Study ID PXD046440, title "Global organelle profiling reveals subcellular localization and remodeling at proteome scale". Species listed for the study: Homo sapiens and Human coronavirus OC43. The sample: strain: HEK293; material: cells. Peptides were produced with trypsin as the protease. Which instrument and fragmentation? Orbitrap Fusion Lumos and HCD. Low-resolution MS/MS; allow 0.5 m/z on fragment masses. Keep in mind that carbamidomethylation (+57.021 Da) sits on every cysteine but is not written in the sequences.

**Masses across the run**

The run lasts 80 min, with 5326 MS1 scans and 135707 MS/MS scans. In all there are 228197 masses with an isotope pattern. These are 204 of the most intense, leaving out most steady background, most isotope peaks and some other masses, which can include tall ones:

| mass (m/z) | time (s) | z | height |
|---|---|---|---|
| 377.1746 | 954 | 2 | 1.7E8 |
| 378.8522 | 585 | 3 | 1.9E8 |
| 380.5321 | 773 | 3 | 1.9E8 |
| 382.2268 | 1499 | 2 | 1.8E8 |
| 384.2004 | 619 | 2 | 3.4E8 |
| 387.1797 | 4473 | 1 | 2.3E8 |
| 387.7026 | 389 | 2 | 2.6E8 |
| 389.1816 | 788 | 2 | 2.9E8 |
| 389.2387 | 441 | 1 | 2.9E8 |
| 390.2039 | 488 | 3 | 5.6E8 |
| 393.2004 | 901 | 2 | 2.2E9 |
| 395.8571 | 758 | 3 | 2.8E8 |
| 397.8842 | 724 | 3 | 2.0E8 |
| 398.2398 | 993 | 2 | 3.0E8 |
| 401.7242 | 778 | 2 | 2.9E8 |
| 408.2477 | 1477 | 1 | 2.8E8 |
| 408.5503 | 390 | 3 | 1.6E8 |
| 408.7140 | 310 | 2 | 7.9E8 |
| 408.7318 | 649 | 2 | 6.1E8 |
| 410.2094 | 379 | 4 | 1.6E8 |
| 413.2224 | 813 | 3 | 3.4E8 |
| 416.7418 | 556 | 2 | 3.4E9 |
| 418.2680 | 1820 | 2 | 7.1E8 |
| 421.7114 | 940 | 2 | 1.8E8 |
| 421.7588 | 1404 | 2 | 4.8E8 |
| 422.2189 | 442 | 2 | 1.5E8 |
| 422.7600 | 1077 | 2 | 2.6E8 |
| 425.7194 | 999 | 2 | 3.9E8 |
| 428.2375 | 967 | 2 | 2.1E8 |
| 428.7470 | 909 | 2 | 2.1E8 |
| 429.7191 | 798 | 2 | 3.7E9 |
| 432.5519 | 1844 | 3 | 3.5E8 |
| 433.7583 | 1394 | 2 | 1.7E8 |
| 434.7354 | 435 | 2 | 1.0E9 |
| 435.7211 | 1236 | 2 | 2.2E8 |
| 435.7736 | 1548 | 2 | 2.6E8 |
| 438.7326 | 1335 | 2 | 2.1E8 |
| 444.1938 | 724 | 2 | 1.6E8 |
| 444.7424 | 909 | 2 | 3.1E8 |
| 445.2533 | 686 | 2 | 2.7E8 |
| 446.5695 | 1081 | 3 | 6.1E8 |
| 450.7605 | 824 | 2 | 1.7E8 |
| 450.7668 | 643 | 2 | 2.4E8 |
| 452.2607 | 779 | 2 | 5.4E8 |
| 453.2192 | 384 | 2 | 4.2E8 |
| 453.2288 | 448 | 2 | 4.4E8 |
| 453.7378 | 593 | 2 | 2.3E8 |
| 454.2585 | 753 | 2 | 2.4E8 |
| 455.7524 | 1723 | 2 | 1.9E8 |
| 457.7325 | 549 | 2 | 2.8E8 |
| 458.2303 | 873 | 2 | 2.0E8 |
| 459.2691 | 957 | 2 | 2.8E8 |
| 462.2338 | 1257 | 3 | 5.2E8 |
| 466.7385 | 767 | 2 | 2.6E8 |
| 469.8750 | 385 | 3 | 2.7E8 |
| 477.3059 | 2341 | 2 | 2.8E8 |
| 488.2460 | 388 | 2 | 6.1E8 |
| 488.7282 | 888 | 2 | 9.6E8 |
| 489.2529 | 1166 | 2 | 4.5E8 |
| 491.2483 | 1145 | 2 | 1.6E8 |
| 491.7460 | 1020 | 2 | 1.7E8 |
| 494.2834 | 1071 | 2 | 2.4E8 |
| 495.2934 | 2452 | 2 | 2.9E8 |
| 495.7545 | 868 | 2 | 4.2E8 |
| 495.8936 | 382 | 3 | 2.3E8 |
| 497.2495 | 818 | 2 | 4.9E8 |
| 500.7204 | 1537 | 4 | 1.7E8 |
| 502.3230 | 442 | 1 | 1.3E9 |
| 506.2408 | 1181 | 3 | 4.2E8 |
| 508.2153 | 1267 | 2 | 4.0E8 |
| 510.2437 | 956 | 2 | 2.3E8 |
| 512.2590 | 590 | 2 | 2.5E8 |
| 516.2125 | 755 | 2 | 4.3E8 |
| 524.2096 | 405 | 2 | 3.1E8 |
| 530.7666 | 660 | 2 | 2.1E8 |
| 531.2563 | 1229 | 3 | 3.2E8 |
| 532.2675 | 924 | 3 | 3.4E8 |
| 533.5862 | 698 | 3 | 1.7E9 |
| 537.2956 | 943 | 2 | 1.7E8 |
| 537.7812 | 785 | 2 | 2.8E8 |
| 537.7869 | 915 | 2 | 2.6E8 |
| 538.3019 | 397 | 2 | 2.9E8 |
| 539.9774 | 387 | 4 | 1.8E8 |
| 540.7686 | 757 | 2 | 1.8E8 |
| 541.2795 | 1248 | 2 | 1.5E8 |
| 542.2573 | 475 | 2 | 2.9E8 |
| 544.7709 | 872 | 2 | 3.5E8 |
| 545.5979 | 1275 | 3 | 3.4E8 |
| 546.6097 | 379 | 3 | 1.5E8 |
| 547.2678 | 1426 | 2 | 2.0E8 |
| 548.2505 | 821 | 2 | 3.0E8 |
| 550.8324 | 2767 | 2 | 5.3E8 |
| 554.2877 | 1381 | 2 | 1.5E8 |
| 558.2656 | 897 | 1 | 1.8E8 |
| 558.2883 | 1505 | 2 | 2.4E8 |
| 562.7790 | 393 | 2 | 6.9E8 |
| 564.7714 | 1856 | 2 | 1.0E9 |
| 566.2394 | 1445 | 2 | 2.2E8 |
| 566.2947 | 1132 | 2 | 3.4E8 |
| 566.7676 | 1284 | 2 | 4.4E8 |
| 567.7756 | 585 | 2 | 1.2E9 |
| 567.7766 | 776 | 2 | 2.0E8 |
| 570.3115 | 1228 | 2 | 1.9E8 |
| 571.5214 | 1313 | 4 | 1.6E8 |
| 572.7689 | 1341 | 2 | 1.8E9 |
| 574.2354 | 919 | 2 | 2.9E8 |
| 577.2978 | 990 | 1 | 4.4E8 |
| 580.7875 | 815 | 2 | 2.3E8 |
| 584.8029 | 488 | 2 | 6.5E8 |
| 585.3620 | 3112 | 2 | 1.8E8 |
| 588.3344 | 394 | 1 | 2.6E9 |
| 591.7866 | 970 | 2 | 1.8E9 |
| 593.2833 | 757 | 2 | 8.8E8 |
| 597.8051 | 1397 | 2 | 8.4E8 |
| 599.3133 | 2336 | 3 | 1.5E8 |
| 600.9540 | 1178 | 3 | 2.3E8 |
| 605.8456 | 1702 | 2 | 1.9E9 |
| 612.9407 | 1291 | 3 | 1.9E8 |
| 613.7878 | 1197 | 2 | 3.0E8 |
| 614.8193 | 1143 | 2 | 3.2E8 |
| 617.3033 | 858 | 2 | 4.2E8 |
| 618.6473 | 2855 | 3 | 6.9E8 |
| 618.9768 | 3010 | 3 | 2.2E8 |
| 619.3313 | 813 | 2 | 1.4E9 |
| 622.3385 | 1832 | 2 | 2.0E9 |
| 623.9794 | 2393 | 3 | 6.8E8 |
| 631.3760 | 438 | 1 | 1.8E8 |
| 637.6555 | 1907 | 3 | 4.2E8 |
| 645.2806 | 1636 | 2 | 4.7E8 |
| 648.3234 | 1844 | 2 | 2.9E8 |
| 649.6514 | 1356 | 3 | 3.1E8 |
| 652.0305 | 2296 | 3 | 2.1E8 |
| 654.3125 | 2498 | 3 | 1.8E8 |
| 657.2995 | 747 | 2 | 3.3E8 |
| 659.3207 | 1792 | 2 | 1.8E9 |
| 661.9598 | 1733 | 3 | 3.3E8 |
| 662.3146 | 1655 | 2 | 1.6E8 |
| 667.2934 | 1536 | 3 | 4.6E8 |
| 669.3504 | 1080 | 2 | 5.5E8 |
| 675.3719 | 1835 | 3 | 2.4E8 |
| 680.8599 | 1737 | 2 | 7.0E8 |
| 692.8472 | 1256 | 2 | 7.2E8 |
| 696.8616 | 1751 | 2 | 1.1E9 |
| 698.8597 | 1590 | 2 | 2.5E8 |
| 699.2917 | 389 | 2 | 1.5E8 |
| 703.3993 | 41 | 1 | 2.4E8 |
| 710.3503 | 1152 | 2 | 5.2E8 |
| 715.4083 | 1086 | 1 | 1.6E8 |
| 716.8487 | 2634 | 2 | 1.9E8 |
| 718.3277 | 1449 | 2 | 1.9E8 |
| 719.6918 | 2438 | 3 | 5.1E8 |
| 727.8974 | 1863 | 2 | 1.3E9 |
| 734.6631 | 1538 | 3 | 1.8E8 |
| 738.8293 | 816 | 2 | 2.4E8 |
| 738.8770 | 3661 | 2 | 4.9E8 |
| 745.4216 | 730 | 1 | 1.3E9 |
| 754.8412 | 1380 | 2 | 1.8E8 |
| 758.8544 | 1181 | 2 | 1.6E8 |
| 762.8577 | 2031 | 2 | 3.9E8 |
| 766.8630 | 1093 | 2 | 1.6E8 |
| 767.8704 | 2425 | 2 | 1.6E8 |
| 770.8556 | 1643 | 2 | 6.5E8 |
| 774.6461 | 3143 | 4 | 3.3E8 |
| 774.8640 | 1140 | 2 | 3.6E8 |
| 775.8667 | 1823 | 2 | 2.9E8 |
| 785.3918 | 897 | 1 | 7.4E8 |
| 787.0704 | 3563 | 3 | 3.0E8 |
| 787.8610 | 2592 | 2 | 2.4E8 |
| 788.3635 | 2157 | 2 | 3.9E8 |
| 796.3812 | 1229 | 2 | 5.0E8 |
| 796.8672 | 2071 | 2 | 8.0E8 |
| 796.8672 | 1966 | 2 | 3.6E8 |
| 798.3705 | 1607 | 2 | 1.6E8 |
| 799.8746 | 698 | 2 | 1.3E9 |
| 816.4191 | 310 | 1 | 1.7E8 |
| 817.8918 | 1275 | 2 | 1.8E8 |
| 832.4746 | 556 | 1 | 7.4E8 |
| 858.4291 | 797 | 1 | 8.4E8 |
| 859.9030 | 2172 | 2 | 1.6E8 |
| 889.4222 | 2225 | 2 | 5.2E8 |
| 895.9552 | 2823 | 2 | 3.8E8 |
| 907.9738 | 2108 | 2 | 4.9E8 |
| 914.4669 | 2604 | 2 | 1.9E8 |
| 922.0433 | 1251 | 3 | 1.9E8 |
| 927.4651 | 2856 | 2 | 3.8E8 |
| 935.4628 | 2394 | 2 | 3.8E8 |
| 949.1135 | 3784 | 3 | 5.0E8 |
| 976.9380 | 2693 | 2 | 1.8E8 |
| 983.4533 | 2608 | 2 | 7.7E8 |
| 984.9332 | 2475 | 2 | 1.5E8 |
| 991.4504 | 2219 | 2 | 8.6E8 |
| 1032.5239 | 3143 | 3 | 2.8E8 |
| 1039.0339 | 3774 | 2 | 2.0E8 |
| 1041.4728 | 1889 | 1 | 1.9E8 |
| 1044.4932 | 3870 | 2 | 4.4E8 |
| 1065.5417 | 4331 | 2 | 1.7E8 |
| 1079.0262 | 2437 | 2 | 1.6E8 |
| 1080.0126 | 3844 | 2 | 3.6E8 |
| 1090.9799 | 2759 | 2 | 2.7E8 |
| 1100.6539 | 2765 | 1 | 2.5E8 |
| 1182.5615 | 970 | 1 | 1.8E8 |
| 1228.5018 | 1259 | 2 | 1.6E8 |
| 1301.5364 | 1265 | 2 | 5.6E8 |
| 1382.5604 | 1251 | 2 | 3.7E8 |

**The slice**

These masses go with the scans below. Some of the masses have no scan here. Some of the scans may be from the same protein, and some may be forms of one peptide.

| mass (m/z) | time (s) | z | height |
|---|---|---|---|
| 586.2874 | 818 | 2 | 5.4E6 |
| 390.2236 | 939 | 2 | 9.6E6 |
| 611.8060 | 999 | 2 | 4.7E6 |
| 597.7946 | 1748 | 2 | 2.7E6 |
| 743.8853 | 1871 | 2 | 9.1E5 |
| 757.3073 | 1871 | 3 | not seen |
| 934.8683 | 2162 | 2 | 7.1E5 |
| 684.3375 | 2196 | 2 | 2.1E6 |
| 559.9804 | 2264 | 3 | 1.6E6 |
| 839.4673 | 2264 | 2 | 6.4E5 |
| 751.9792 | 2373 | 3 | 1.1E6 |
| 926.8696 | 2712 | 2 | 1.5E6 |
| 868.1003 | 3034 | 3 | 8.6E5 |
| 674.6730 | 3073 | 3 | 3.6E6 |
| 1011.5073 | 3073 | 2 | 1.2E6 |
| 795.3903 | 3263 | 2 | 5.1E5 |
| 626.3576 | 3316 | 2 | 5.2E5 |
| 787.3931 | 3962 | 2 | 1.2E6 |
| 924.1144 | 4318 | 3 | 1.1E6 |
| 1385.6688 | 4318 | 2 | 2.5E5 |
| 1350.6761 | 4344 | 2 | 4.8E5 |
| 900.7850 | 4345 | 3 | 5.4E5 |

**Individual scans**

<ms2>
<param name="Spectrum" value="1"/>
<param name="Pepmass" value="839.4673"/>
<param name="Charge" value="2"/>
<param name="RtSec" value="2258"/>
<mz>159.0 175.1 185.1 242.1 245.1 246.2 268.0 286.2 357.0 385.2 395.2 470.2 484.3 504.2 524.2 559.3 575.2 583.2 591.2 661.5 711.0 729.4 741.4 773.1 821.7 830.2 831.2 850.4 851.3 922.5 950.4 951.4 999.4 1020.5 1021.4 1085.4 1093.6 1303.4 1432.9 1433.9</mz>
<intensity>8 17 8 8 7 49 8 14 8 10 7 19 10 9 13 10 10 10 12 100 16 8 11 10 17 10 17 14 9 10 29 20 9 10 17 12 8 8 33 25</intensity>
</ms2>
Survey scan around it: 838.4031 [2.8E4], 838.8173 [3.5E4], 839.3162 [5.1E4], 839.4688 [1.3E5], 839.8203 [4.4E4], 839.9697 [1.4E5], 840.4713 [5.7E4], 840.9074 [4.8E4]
Assignments: y1 = 175.1, b3 = 242.1, y2 = 246.2, b5 = 470.2, y8++ = 484.3, b6 = 583.2, y11++ = 661.5, y6 = 741.4, prec-H2O++ = 830.2, y8-NH3 = 950.4, y8-NH3 M+1 = 951.4, b10 = 1093.6, b13 = 1432.9, b13 M+1 = 1433.9
Peptide candidates:
1. AVADLLQPERPLEAR | 99%

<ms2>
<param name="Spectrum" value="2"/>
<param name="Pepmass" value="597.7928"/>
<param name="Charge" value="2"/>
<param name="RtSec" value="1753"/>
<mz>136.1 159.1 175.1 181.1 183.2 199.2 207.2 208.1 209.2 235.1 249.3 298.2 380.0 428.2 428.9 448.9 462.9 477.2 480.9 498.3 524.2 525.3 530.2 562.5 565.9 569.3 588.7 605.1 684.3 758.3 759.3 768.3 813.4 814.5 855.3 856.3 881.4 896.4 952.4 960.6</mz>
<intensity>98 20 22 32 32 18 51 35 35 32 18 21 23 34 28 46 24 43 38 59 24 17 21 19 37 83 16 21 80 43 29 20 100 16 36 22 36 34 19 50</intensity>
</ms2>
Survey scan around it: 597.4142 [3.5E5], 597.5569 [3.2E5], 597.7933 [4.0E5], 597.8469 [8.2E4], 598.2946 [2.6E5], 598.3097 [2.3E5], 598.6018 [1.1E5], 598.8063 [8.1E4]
Assignments: immonium Y = 136.1, y1 = 175.1, a2 = 207.2, b2 = 235.1, y8++ = 480.9, y4 = 498.3, y9++ = 562.5, y5 = 569.3, prec-H2O++ = 588.7, y6 = 684.3, y7 = 813.4, y7 M+1 = 814.5, y8 = 960.6
Peptide candidates:
1. AYM[+15.9949]EDAPLLR | 99%

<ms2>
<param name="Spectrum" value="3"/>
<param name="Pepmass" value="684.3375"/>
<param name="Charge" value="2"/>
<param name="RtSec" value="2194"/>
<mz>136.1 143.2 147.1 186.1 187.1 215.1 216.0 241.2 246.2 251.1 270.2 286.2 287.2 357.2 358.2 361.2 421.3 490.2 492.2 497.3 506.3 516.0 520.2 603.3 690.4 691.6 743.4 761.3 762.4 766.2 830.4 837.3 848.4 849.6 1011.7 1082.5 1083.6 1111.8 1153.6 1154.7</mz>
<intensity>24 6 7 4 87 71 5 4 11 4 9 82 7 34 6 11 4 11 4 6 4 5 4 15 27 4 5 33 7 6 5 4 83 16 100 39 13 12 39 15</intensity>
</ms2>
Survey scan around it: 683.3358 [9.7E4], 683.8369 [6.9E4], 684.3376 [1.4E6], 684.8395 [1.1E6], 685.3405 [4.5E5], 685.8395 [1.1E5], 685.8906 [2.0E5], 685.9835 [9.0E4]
Assignments: immonium Y = 136.1, y1 = 147.1, a2 = 187.1, b2 = 215.1, y2 = 246.2, b3 = 286.2, b4 = 357.2, b4 M+1 = 358.2, y3 = 361.2, y4 = 490.2, a5 = 492.2, y9-H2O++ = 497.3, y9++ = 506.3, b5 = 520.2, y5 = 603.3, y6 = 690.4, y7-H2O = 743.4, y7 = 761.3, y7 M+1 = 762.4, y8-H2O = 830.4, y8 = 848.4, y8 M+1 = 849.6, y9 = 1011.7, y10 = 1082.5, y10 M+1 = 1083.6, y11 = 1153.6, y11 M+1 = 1154.7
Peptide candidates:
1. DVAAYSASLEDVK | 99%

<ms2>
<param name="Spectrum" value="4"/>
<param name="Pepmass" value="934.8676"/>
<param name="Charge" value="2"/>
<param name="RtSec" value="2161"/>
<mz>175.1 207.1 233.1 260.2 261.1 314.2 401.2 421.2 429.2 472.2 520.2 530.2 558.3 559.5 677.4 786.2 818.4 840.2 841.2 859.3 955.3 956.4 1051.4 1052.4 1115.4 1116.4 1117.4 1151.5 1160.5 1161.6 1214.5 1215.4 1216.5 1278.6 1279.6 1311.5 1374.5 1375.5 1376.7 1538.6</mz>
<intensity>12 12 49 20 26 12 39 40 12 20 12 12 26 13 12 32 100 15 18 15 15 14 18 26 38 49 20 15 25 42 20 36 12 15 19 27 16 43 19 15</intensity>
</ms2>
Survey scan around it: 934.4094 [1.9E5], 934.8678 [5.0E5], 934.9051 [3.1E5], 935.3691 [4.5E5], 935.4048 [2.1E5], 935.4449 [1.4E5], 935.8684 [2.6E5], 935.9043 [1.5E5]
Assignments: y1 = 175.1, a2 = 207.1, b3-H2O = 314.2, y3 = 401.2, y4 = 530.2, y8++ = 558.3, y5 = 677.4, y6 = 840.2, y7 = 955.3, y8 = 1115.4, y9 = 1214.5, a10 = 1311.5, y10 = 1374.5
Peptide candidates:
1. FSPYCVCDYM[+15.9949]EPER | 99%

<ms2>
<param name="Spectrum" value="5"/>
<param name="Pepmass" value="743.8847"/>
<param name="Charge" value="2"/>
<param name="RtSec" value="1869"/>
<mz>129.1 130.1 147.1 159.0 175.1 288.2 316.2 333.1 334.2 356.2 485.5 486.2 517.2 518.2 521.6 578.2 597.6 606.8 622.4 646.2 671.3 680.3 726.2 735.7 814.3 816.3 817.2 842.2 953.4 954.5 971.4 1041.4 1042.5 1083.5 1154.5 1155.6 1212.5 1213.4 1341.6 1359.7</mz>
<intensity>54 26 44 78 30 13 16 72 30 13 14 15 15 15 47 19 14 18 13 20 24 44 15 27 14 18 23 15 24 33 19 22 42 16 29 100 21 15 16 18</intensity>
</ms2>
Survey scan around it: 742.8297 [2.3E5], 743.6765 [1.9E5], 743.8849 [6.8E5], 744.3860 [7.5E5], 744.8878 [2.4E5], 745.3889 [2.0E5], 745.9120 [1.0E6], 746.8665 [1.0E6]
Assignments: y1-H2O = 129.1, y1 = 147.1, immonium W = 159.0, y2 = 333.1, b4-NH3 or y4 = 517.2, y5 = 646.2, b5 = 671.3, y11++ = 680.3, y7 = 816.3, y8 = 953.4, b9 = 1041.4, b10 = 1154.5, y11-NH3 = 1341.6
Peptide candidates:
1. KFEEHAVEALWK | 99%

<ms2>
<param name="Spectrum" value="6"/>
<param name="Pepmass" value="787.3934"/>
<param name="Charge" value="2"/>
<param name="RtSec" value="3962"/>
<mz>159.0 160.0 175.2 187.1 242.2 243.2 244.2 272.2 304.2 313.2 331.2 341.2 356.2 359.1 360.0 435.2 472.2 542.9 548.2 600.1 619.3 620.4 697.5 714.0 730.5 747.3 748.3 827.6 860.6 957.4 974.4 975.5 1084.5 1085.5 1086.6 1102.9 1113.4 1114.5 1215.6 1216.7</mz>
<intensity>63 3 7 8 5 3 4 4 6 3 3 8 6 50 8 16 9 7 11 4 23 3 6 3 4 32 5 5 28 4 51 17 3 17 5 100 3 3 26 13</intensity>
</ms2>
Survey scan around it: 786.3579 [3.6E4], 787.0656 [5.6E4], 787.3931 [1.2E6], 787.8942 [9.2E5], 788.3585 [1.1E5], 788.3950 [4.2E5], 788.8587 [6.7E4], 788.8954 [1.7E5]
Assignments: immonium W = 159.0, y1 = 175.2, y2 = 304.2, a3 = 331.2, b3-H2O = 341.2, b3 = 359.1, b3 M+1 = 360.0, y3 = 435.2, b4 = 472.2, y9-H2O++ = 542.9, y4 = 548.2, b5 = 600.1, y5 = 619.3, y5 M+1 = 620.4, b6-NH3 = 697.5, y6 = 747.3, y6 M+1 = 748.3, b7 = 827.6, y7 = 860.6, y8-NH3 = 957.4, y8 = 974.4, y8 M+1 = 975.5, y9-H2O = 1084.5, y9-NH3 = 1085.5, y9-NH3 M+1 = 1086.6, y9 = 1102.9, y10 = 1215.6, y10 M+1 = 1216.7
Peptide candidates:
1. DGWIQNLQALMER | 99%

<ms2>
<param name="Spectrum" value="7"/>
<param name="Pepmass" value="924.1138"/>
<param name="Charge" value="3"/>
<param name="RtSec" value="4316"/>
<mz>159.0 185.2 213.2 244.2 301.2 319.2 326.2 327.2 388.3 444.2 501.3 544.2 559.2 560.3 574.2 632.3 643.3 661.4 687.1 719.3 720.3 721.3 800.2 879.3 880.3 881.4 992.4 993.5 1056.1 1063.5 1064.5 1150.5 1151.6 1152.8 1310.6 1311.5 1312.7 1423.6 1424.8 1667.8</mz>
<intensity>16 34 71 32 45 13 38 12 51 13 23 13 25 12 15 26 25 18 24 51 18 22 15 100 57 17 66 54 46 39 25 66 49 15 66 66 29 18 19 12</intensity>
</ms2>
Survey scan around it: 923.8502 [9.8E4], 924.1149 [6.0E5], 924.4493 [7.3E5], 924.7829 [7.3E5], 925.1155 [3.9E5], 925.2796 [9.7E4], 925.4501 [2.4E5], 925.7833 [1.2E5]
Assignments: a2 = 185.2, b2 = 213.2, y2 = 244.2, y3 = 301.2, b3 = 326.2, y4 = 388.3, y5 = 501.3, b5 = 574.2, y6 = 632.3, b6-H2O = 643.3, b6 = 661.4, y7 = 719.3, y7 M+1 = 720.3, y8 = 879.3, y8 M+1 = 880.3, y9 = 992.4, y9 M+1 = 993.5, y10 = 1063.5, y10 M+1 = 1064.5, y11 = 1150.5, y11 M+1 = 1151.6, y12 = 1310.6, y12 M+1 = 1311.5, y13 = 1423.6, y13 M+1 = 1424.8
Peptide candidates:
1. VLIFTSPCSVDQLCSALCSMLSGPK | 99%

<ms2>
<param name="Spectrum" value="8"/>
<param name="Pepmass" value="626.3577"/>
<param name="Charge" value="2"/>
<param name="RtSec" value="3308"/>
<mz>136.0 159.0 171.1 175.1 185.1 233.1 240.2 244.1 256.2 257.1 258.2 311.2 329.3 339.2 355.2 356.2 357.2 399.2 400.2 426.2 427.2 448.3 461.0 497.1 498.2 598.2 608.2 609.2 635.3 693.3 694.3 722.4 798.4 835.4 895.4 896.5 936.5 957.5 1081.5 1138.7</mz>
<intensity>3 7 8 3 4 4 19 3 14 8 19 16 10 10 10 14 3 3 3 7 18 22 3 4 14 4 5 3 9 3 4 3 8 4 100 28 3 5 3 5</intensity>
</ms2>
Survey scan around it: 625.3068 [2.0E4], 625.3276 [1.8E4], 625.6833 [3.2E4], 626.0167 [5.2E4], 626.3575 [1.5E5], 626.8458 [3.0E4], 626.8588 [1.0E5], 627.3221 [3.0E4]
Assignments: immonium Y = 136.0, b2 = 171.1, y1 = 175.1, b3-H2O = 240.2, b3 = 258.2, a4 = 329.3, b4-H2O = 339.2, a5 = 426.2, y7++ = 448.3, y8++ = 498.2, y5 = 635.3, y6 = 798.4, y7 = 895.4, y7 M+1 = 896.5, y9 = 1081.5, y10 = 1138.7
Peptide candidates:
1. LGSVPYSLLFR | 99%

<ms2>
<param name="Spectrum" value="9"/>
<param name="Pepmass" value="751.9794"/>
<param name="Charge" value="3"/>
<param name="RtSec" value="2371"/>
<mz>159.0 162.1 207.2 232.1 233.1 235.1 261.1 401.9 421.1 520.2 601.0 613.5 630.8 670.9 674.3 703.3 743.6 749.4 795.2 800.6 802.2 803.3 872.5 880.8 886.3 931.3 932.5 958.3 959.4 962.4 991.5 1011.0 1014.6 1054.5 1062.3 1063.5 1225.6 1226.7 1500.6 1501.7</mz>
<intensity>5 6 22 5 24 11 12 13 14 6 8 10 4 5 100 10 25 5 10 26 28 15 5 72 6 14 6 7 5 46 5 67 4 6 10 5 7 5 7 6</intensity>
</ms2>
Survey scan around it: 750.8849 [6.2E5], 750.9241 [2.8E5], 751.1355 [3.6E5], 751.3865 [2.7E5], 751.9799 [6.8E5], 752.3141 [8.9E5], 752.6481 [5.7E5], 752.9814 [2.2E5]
Compared with scan 4, the neutral mass is about 385.20 Da heavier. Shifted by that mass: scan 4's y5 to 1062.3 (y9 here), y6 to 1225.6 (y10 here), y8 to 1500.6 (y12 here).
Assignments: a2 = 207.2, b2 = 235.1, y7++ = 401.9, y10++ = 613.5, y11++ = 670.9, y16+++ = 674.3, y17+++ = 703.3, y13++ = 800.6, y7 = 802.2, y7 M+1 = 803.3, y14++ = 880.8, a7 = 886.3, y8 = 931.3, y8 M+1 = 932.5, y9 = 1062.3, y9 M+1 = 1063.5, y10 = 1225.6, y10 M+1 = 1226.7, y12 = 1500.6, y12 M+1 = 1501.7
Peptide candidates:
1. FSPYCVCDYMEPERGSEK | 99%

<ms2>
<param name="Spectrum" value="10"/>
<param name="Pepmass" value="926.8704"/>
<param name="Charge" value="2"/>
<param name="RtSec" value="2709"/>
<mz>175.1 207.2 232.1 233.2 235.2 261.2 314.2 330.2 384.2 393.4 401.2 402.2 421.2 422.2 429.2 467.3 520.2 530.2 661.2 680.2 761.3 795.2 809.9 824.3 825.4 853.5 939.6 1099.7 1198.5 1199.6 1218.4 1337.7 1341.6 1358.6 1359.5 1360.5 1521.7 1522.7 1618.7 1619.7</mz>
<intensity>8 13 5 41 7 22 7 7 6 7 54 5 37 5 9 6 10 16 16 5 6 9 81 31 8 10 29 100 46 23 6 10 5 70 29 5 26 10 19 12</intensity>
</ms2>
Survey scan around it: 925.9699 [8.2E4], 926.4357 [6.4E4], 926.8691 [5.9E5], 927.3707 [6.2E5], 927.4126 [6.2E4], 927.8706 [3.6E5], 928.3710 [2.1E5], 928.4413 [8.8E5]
Compared with scan 4, the neutral mass is about 15.99 Da lighter. Shared peaks include scan 4's y1, y3 and y4. Moved by the same mass: scan 4's y5 to 661.2, y6 to 824.3, y7 to 939.6, y8 to 1099.7, y9 to 1198.5.
Assignments: y1 = 175.1, a2 = 207.2, b2 = 235.2, b3-H2O = 314.2, y3-NH3 = 384.2, y3 = 401.2, y3 M+1 = 402.2, a4 = 467.3, y4 = 530.2, y5 = 661.2, y10++ = 680.2, y11++ = 761.3, y12++ = 809.9, y6 = 824.3, y6 M+1 = 825.4, y13++ = 853.5, y7 = 939.6, y8 = 1099.7, y9 = 1198.5, y9 M+1 = 1199.6, y10-NH3 = 1341.6, y10 = 1358.6, y10 M+1 = 1359.5, y11 = 1521.7, y11 M+1 = 1522.7, y12 = 1618.7, y12 M+1 = 1619.7
Peptide candidates:
1. FSPYCVCDYMEPER | 99%

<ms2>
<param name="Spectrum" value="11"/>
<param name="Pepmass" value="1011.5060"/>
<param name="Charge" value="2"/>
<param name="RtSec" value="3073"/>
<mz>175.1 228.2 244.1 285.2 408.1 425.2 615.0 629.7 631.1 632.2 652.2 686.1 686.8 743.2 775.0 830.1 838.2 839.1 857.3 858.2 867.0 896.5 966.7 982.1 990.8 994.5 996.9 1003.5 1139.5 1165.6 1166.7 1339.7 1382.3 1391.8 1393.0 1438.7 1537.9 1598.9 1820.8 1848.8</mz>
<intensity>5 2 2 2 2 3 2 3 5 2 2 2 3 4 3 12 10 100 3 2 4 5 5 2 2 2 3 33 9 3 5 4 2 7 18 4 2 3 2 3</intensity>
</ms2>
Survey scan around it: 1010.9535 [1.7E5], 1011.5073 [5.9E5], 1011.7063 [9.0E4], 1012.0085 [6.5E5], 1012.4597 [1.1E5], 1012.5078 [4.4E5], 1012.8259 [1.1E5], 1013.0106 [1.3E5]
Assignments: y1 = 175.1, y3-NH3 = 408.1, y3 = 425.2, b5 = 631.1, b5 M+1 = 632.2, y14++ = 838.2, b7 = 857.3, y15++ = 896.5, prec-NH3++ = 1003.5, y10 = 1165.6, y12 = 1391.8
Peptide candidates:
1. CADQRPESSLLNLISYR | 99%

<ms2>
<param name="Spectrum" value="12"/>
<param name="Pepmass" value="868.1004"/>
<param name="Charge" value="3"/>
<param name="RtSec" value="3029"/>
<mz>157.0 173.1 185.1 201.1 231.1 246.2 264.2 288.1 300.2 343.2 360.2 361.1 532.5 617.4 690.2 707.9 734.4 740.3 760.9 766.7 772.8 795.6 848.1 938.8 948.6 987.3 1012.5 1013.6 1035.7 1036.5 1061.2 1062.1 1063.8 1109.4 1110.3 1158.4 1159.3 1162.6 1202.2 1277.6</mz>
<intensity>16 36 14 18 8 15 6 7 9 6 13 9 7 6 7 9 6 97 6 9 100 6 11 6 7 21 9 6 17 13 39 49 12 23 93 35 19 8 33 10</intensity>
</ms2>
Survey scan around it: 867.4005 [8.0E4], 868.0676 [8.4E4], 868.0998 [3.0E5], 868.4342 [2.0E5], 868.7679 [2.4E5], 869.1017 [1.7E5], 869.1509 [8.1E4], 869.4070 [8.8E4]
Assignments: a2 = 173.1, b2 = 201.1, y2 = 246.2, b3 = 288.1, y3-H2O = 343.2, y19+++ = 707.9, y20+++ = 740.3, b14++ = 760.9, y21-H2O+++ or y21-NH3+++ = 766.7, y21+++ = 772.8, y8 = 848.1, y17-H2O++ = 938.8, y18++ = 1012.5, y19++ = 1061.2, y20++ = 1109.4, y21++ = 1158.4
Peptide candidates:
1. SLSPPPELEERDVAAYSASLEDVK | 90%

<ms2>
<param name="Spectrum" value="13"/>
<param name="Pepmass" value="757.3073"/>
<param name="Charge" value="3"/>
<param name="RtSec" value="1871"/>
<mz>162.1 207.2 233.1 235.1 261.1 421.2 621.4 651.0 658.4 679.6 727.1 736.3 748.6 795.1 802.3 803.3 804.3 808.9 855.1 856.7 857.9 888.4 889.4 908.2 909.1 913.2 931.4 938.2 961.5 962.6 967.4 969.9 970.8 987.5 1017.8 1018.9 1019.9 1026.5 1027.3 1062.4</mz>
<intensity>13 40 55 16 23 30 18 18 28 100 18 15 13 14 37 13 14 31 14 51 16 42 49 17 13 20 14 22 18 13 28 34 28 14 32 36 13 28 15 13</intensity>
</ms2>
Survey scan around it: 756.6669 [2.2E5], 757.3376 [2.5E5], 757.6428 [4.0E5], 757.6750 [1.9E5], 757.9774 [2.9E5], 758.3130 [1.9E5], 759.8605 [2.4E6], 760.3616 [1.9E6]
Relative to scan 9, this peptide measures about 15.98 Da heavier. Shared peaks include that scan's b2, y7 and y8. Moved by the same mass, divided by the ion's charge: scan 9's y10++ to 621.4, y14++ to 888.4.
Assignments: a2 = 207.2, b2 = 235.1, y10++ = 621.4, b6-H2O = 736.3, y7 = 802.3, y7 M+1 = 803.3, y14++ = 888.4, y8 = 931.4, y15++ = 969.9, b17++ or y17++ = 1062.4
Peptide candidates:
1. FSPYCVCDYM[+15.9949]EPERGSEK | 90%

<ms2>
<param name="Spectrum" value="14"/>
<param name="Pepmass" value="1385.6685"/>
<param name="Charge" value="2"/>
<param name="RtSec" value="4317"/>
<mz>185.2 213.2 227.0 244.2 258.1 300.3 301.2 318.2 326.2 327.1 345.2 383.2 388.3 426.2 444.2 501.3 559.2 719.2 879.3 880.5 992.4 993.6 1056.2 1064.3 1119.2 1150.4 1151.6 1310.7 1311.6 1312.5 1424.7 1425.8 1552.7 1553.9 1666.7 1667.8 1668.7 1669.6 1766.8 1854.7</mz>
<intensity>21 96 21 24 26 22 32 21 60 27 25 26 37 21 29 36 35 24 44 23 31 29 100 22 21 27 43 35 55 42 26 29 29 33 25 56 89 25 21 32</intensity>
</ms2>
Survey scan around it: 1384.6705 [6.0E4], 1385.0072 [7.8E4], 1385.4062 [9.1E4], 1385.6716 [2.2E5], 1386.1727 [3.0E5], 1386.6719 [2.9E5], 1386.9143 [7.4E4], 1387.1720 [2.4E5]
Same neutral mass as scan 7, in a different charge state and at about the same time. Shared peaks include that scan's y3, y4, y5, y7, y8, y9, y11 and y12.
Assignments: a2 = 185.2, b2 = 213.2, y2-NH3 = 227.0, y2 = 244.2, y3 = 301.2, b3 = 326.2, y4 = 388.3, y5 = 501.3, y7 = 719.2, y8 = 879.3, y9 = 992.4, y11 = 1150.4, y12 = 1310.7, y15 = 1666.7
Peptide candidates:
1. VLIFTSPCSVDQLCSALCSMLSGPK | 99%

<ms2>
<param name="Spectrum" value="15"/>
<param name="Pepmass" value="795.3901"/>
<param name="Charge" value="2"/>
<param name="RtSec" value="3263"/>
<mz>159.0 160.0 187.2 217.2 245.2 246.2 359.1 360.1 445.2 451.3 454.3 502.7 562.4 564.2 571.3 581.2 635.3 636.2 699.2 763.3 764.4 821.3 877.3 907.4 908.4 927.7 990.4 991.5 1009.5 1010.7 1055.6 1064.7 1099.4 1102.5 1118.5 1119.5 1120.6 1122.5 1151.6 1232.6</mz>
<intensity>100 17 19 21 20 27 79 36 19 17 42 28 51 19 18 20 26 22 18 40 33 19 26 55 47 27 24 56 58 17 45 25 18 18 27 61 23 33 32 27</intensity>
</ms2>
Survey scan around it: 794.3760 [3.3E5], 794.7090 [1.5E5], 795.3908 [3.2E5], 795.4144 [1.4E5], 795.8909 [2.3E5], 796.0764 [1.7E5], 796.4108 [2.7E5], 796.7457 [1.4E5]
Relative to scan 6, the neutral mass is about 15.99 Da heavier. Recurring here: that scan's b3. Moved by the same mass: scan 6's y3 to 451.3, y4 to 564.2, y5 to 635.3, y6 to 763.3, y8 to 990.4.
Assignments: immonium W = 159.0, b3 = 359.1, y3 = 451.3, y4 = 564.2, y5 = 635.3, y6 = 763.3, y8 = 990.4, b9-NH3 = 1009.5, y9 = 1118.5, b10-NH3 = 1122.5
Peptide candidates:
1. DGWIQNLQALM[+15.9949]ER | 99%

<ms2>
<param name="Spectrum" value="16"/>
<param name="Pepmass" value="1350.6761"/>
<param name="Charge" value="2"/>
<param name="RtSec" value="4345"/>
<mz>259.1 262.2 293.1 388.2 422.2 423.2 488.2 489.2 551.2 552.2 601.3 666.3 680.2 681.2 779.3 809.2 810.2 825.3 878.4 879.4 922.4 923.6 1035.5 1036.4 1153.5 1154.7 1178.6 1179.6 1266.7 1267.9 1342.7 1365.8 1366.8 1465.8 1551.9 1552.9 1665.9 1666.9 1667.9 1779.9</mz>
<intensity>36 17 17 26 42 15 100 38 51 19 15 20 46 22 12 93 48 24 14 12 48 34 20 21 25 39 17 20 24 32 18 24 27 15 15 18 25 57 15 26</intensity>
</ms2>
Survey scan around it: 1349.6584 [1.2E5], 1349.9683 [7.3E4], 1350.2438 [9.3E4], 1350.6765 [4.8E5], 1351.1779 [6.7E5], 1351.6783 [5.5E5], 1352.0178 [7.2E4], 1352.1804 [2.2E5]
Assignments: b2 = 259.1, y2 = 262.2, b3 = 422.2, b3 M+1 = 423.2, y4 = 488.2, y4 M+1 = 489.2, b4 = 551.2, b4 M+1 = 552.2, y5 = 601.3, b5 = 680.2, b5 M+1 = 681.2, b6 = 809.2, b6 M+1 = 810.2, y7 = 825.3, b7 = 922.4, b8 = 1035.5, y10 = 1153.5, y11 = 1266.7, y12 = 1365.8, y14 = 1551.9, y15 = 1665.9
Peptide candidates:
1. [-17.0265]-QFYEEELINSVVISQLSHIPEDK | 99%

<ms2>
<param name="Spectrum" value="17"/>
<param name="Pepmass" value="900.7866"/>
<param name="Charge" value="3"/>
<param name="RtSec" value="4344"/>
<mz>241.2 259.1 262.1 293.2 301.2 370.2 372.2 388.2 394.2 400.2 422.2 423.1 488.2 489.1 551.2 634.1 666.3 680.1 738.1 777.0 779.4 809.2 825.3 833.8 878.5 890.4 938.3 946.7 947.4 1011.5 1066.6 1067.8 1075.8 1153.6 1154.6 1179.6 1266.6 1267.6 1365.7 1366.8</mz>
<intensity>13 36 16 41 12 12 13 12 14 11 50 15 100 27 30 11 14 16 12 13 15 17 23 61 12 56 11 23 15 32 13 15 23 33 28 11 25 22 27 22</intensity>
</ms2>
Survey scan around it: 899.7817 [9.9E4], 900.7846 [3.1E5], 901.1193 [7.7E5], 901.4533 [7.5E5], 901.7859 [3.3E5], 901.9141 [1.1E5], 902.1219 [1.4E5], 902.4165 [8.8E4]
Same neutral mass as scan 16, in a different charge state and at about the same time. The peaks in common include scan 16's b5, b6, y2, y4, y7, y10, y11 and y12.
Assignments: b2-H2O = 241.2, b2 = 259.1, y2 = 262.1, y5++ = 301.2, a3 = 394.2, b3 = 422.2, b3 M+1 = 423.1, y4 = 488.2, y4 M+1 = 489.1, b4 = 551.2, y11++ = 634.1, b5 = 680.1, b6 = 809.2, y7 = 825.3, y15++ = 833.8, y16++ = 890.4, y17++ = 946.7, y18++ = 1011.5, y9 = 1066.6, y19++ = 1075.8, y10 = 1153.6, y10 M+1 = 1154.6, y11 = 1266.6, y11 M+1 = 1267.6, y12 = 1365.7, y12 M+1 = 1366.8
Peptide candidates:
1. [-17.0265]-QFYEEELINSVVISQLSHIPEDK | 99%

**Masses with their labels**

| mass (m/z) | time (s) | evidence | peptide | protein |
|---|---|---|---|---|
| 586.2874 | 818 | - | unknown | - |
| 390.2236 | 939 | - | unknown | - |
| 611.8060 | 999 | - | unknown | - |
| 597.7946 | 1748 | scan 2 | AYM[+15.9949]EDAPLLR | TSC2 |
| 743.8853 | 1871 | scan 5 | KFEEHAVEALWK | TSC2 |
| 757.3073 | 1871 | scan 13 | FSPYCVCDYM[+15.9949]EPERGSEK | TSC2 |
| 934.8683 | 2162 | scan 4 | FSPYCVCDYM[+15.9949]EPER | TSC2 |
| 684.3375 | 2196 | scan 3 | DVAAYSASLEDVK | TSC2 |
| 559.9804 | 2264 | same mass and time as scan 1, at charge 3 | AVADLLQPERPLEAR | TSC2 |
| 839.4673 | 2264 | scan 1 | AVADLLQPERPLEAR | TSC2 |
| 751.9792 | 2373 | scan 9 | FSPYCVCDYMEPERGSEK | TSC2 |
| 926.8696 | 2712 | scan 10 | FSPYCVCDYMEPER | TSC2 |
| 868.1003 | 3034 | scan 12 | SLSPPPELEERDVAAYSASLEDVK | TSC2 |
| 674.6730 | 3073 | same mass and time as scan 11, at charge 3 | CADQRPESSLLNLISYR | TSC2 |
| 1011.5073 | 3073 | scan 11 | CADQRPESSLLNLISYR | TSC2 |
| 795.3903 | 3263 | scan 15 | DGWIQNLQALM[+15.9949]ER | TSC2 |
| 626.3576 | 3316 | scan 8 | LGSVPYSLLFR | TSC2 |
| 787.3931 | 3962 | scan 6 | DGWIQNLQALMER | TSC2 |
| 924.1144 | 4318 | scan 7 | VLIFTSPCSVDQLCSALCSMLSGPK | TSC2 |
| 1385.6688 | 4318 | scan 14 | VLIFTSPCSVDQLCSALCSMLSGPK | TSC2 |
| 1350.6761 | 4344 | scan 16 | [-17.0265]-QFYEEELINSVVISQLSHIPEDK | TSC2 |
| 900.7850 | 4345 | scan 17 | [-17.0265]-QFYEEELINSVVISQLSHIPEDK | TSC2 |

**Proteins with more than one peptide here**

- Scans 1, 2, 3, 4, 5, 6, 7, 8, 9, 10, 11, 12, 13, 14, 15, 16 and 17: 12 peptides of Tuberin (TSC2, P49815). These scans cover residues 72-98, 284-293, 414-430, 439-451, 478-500, 538-561, 640-657, 681-691 and 721-745 of its 1807 residues.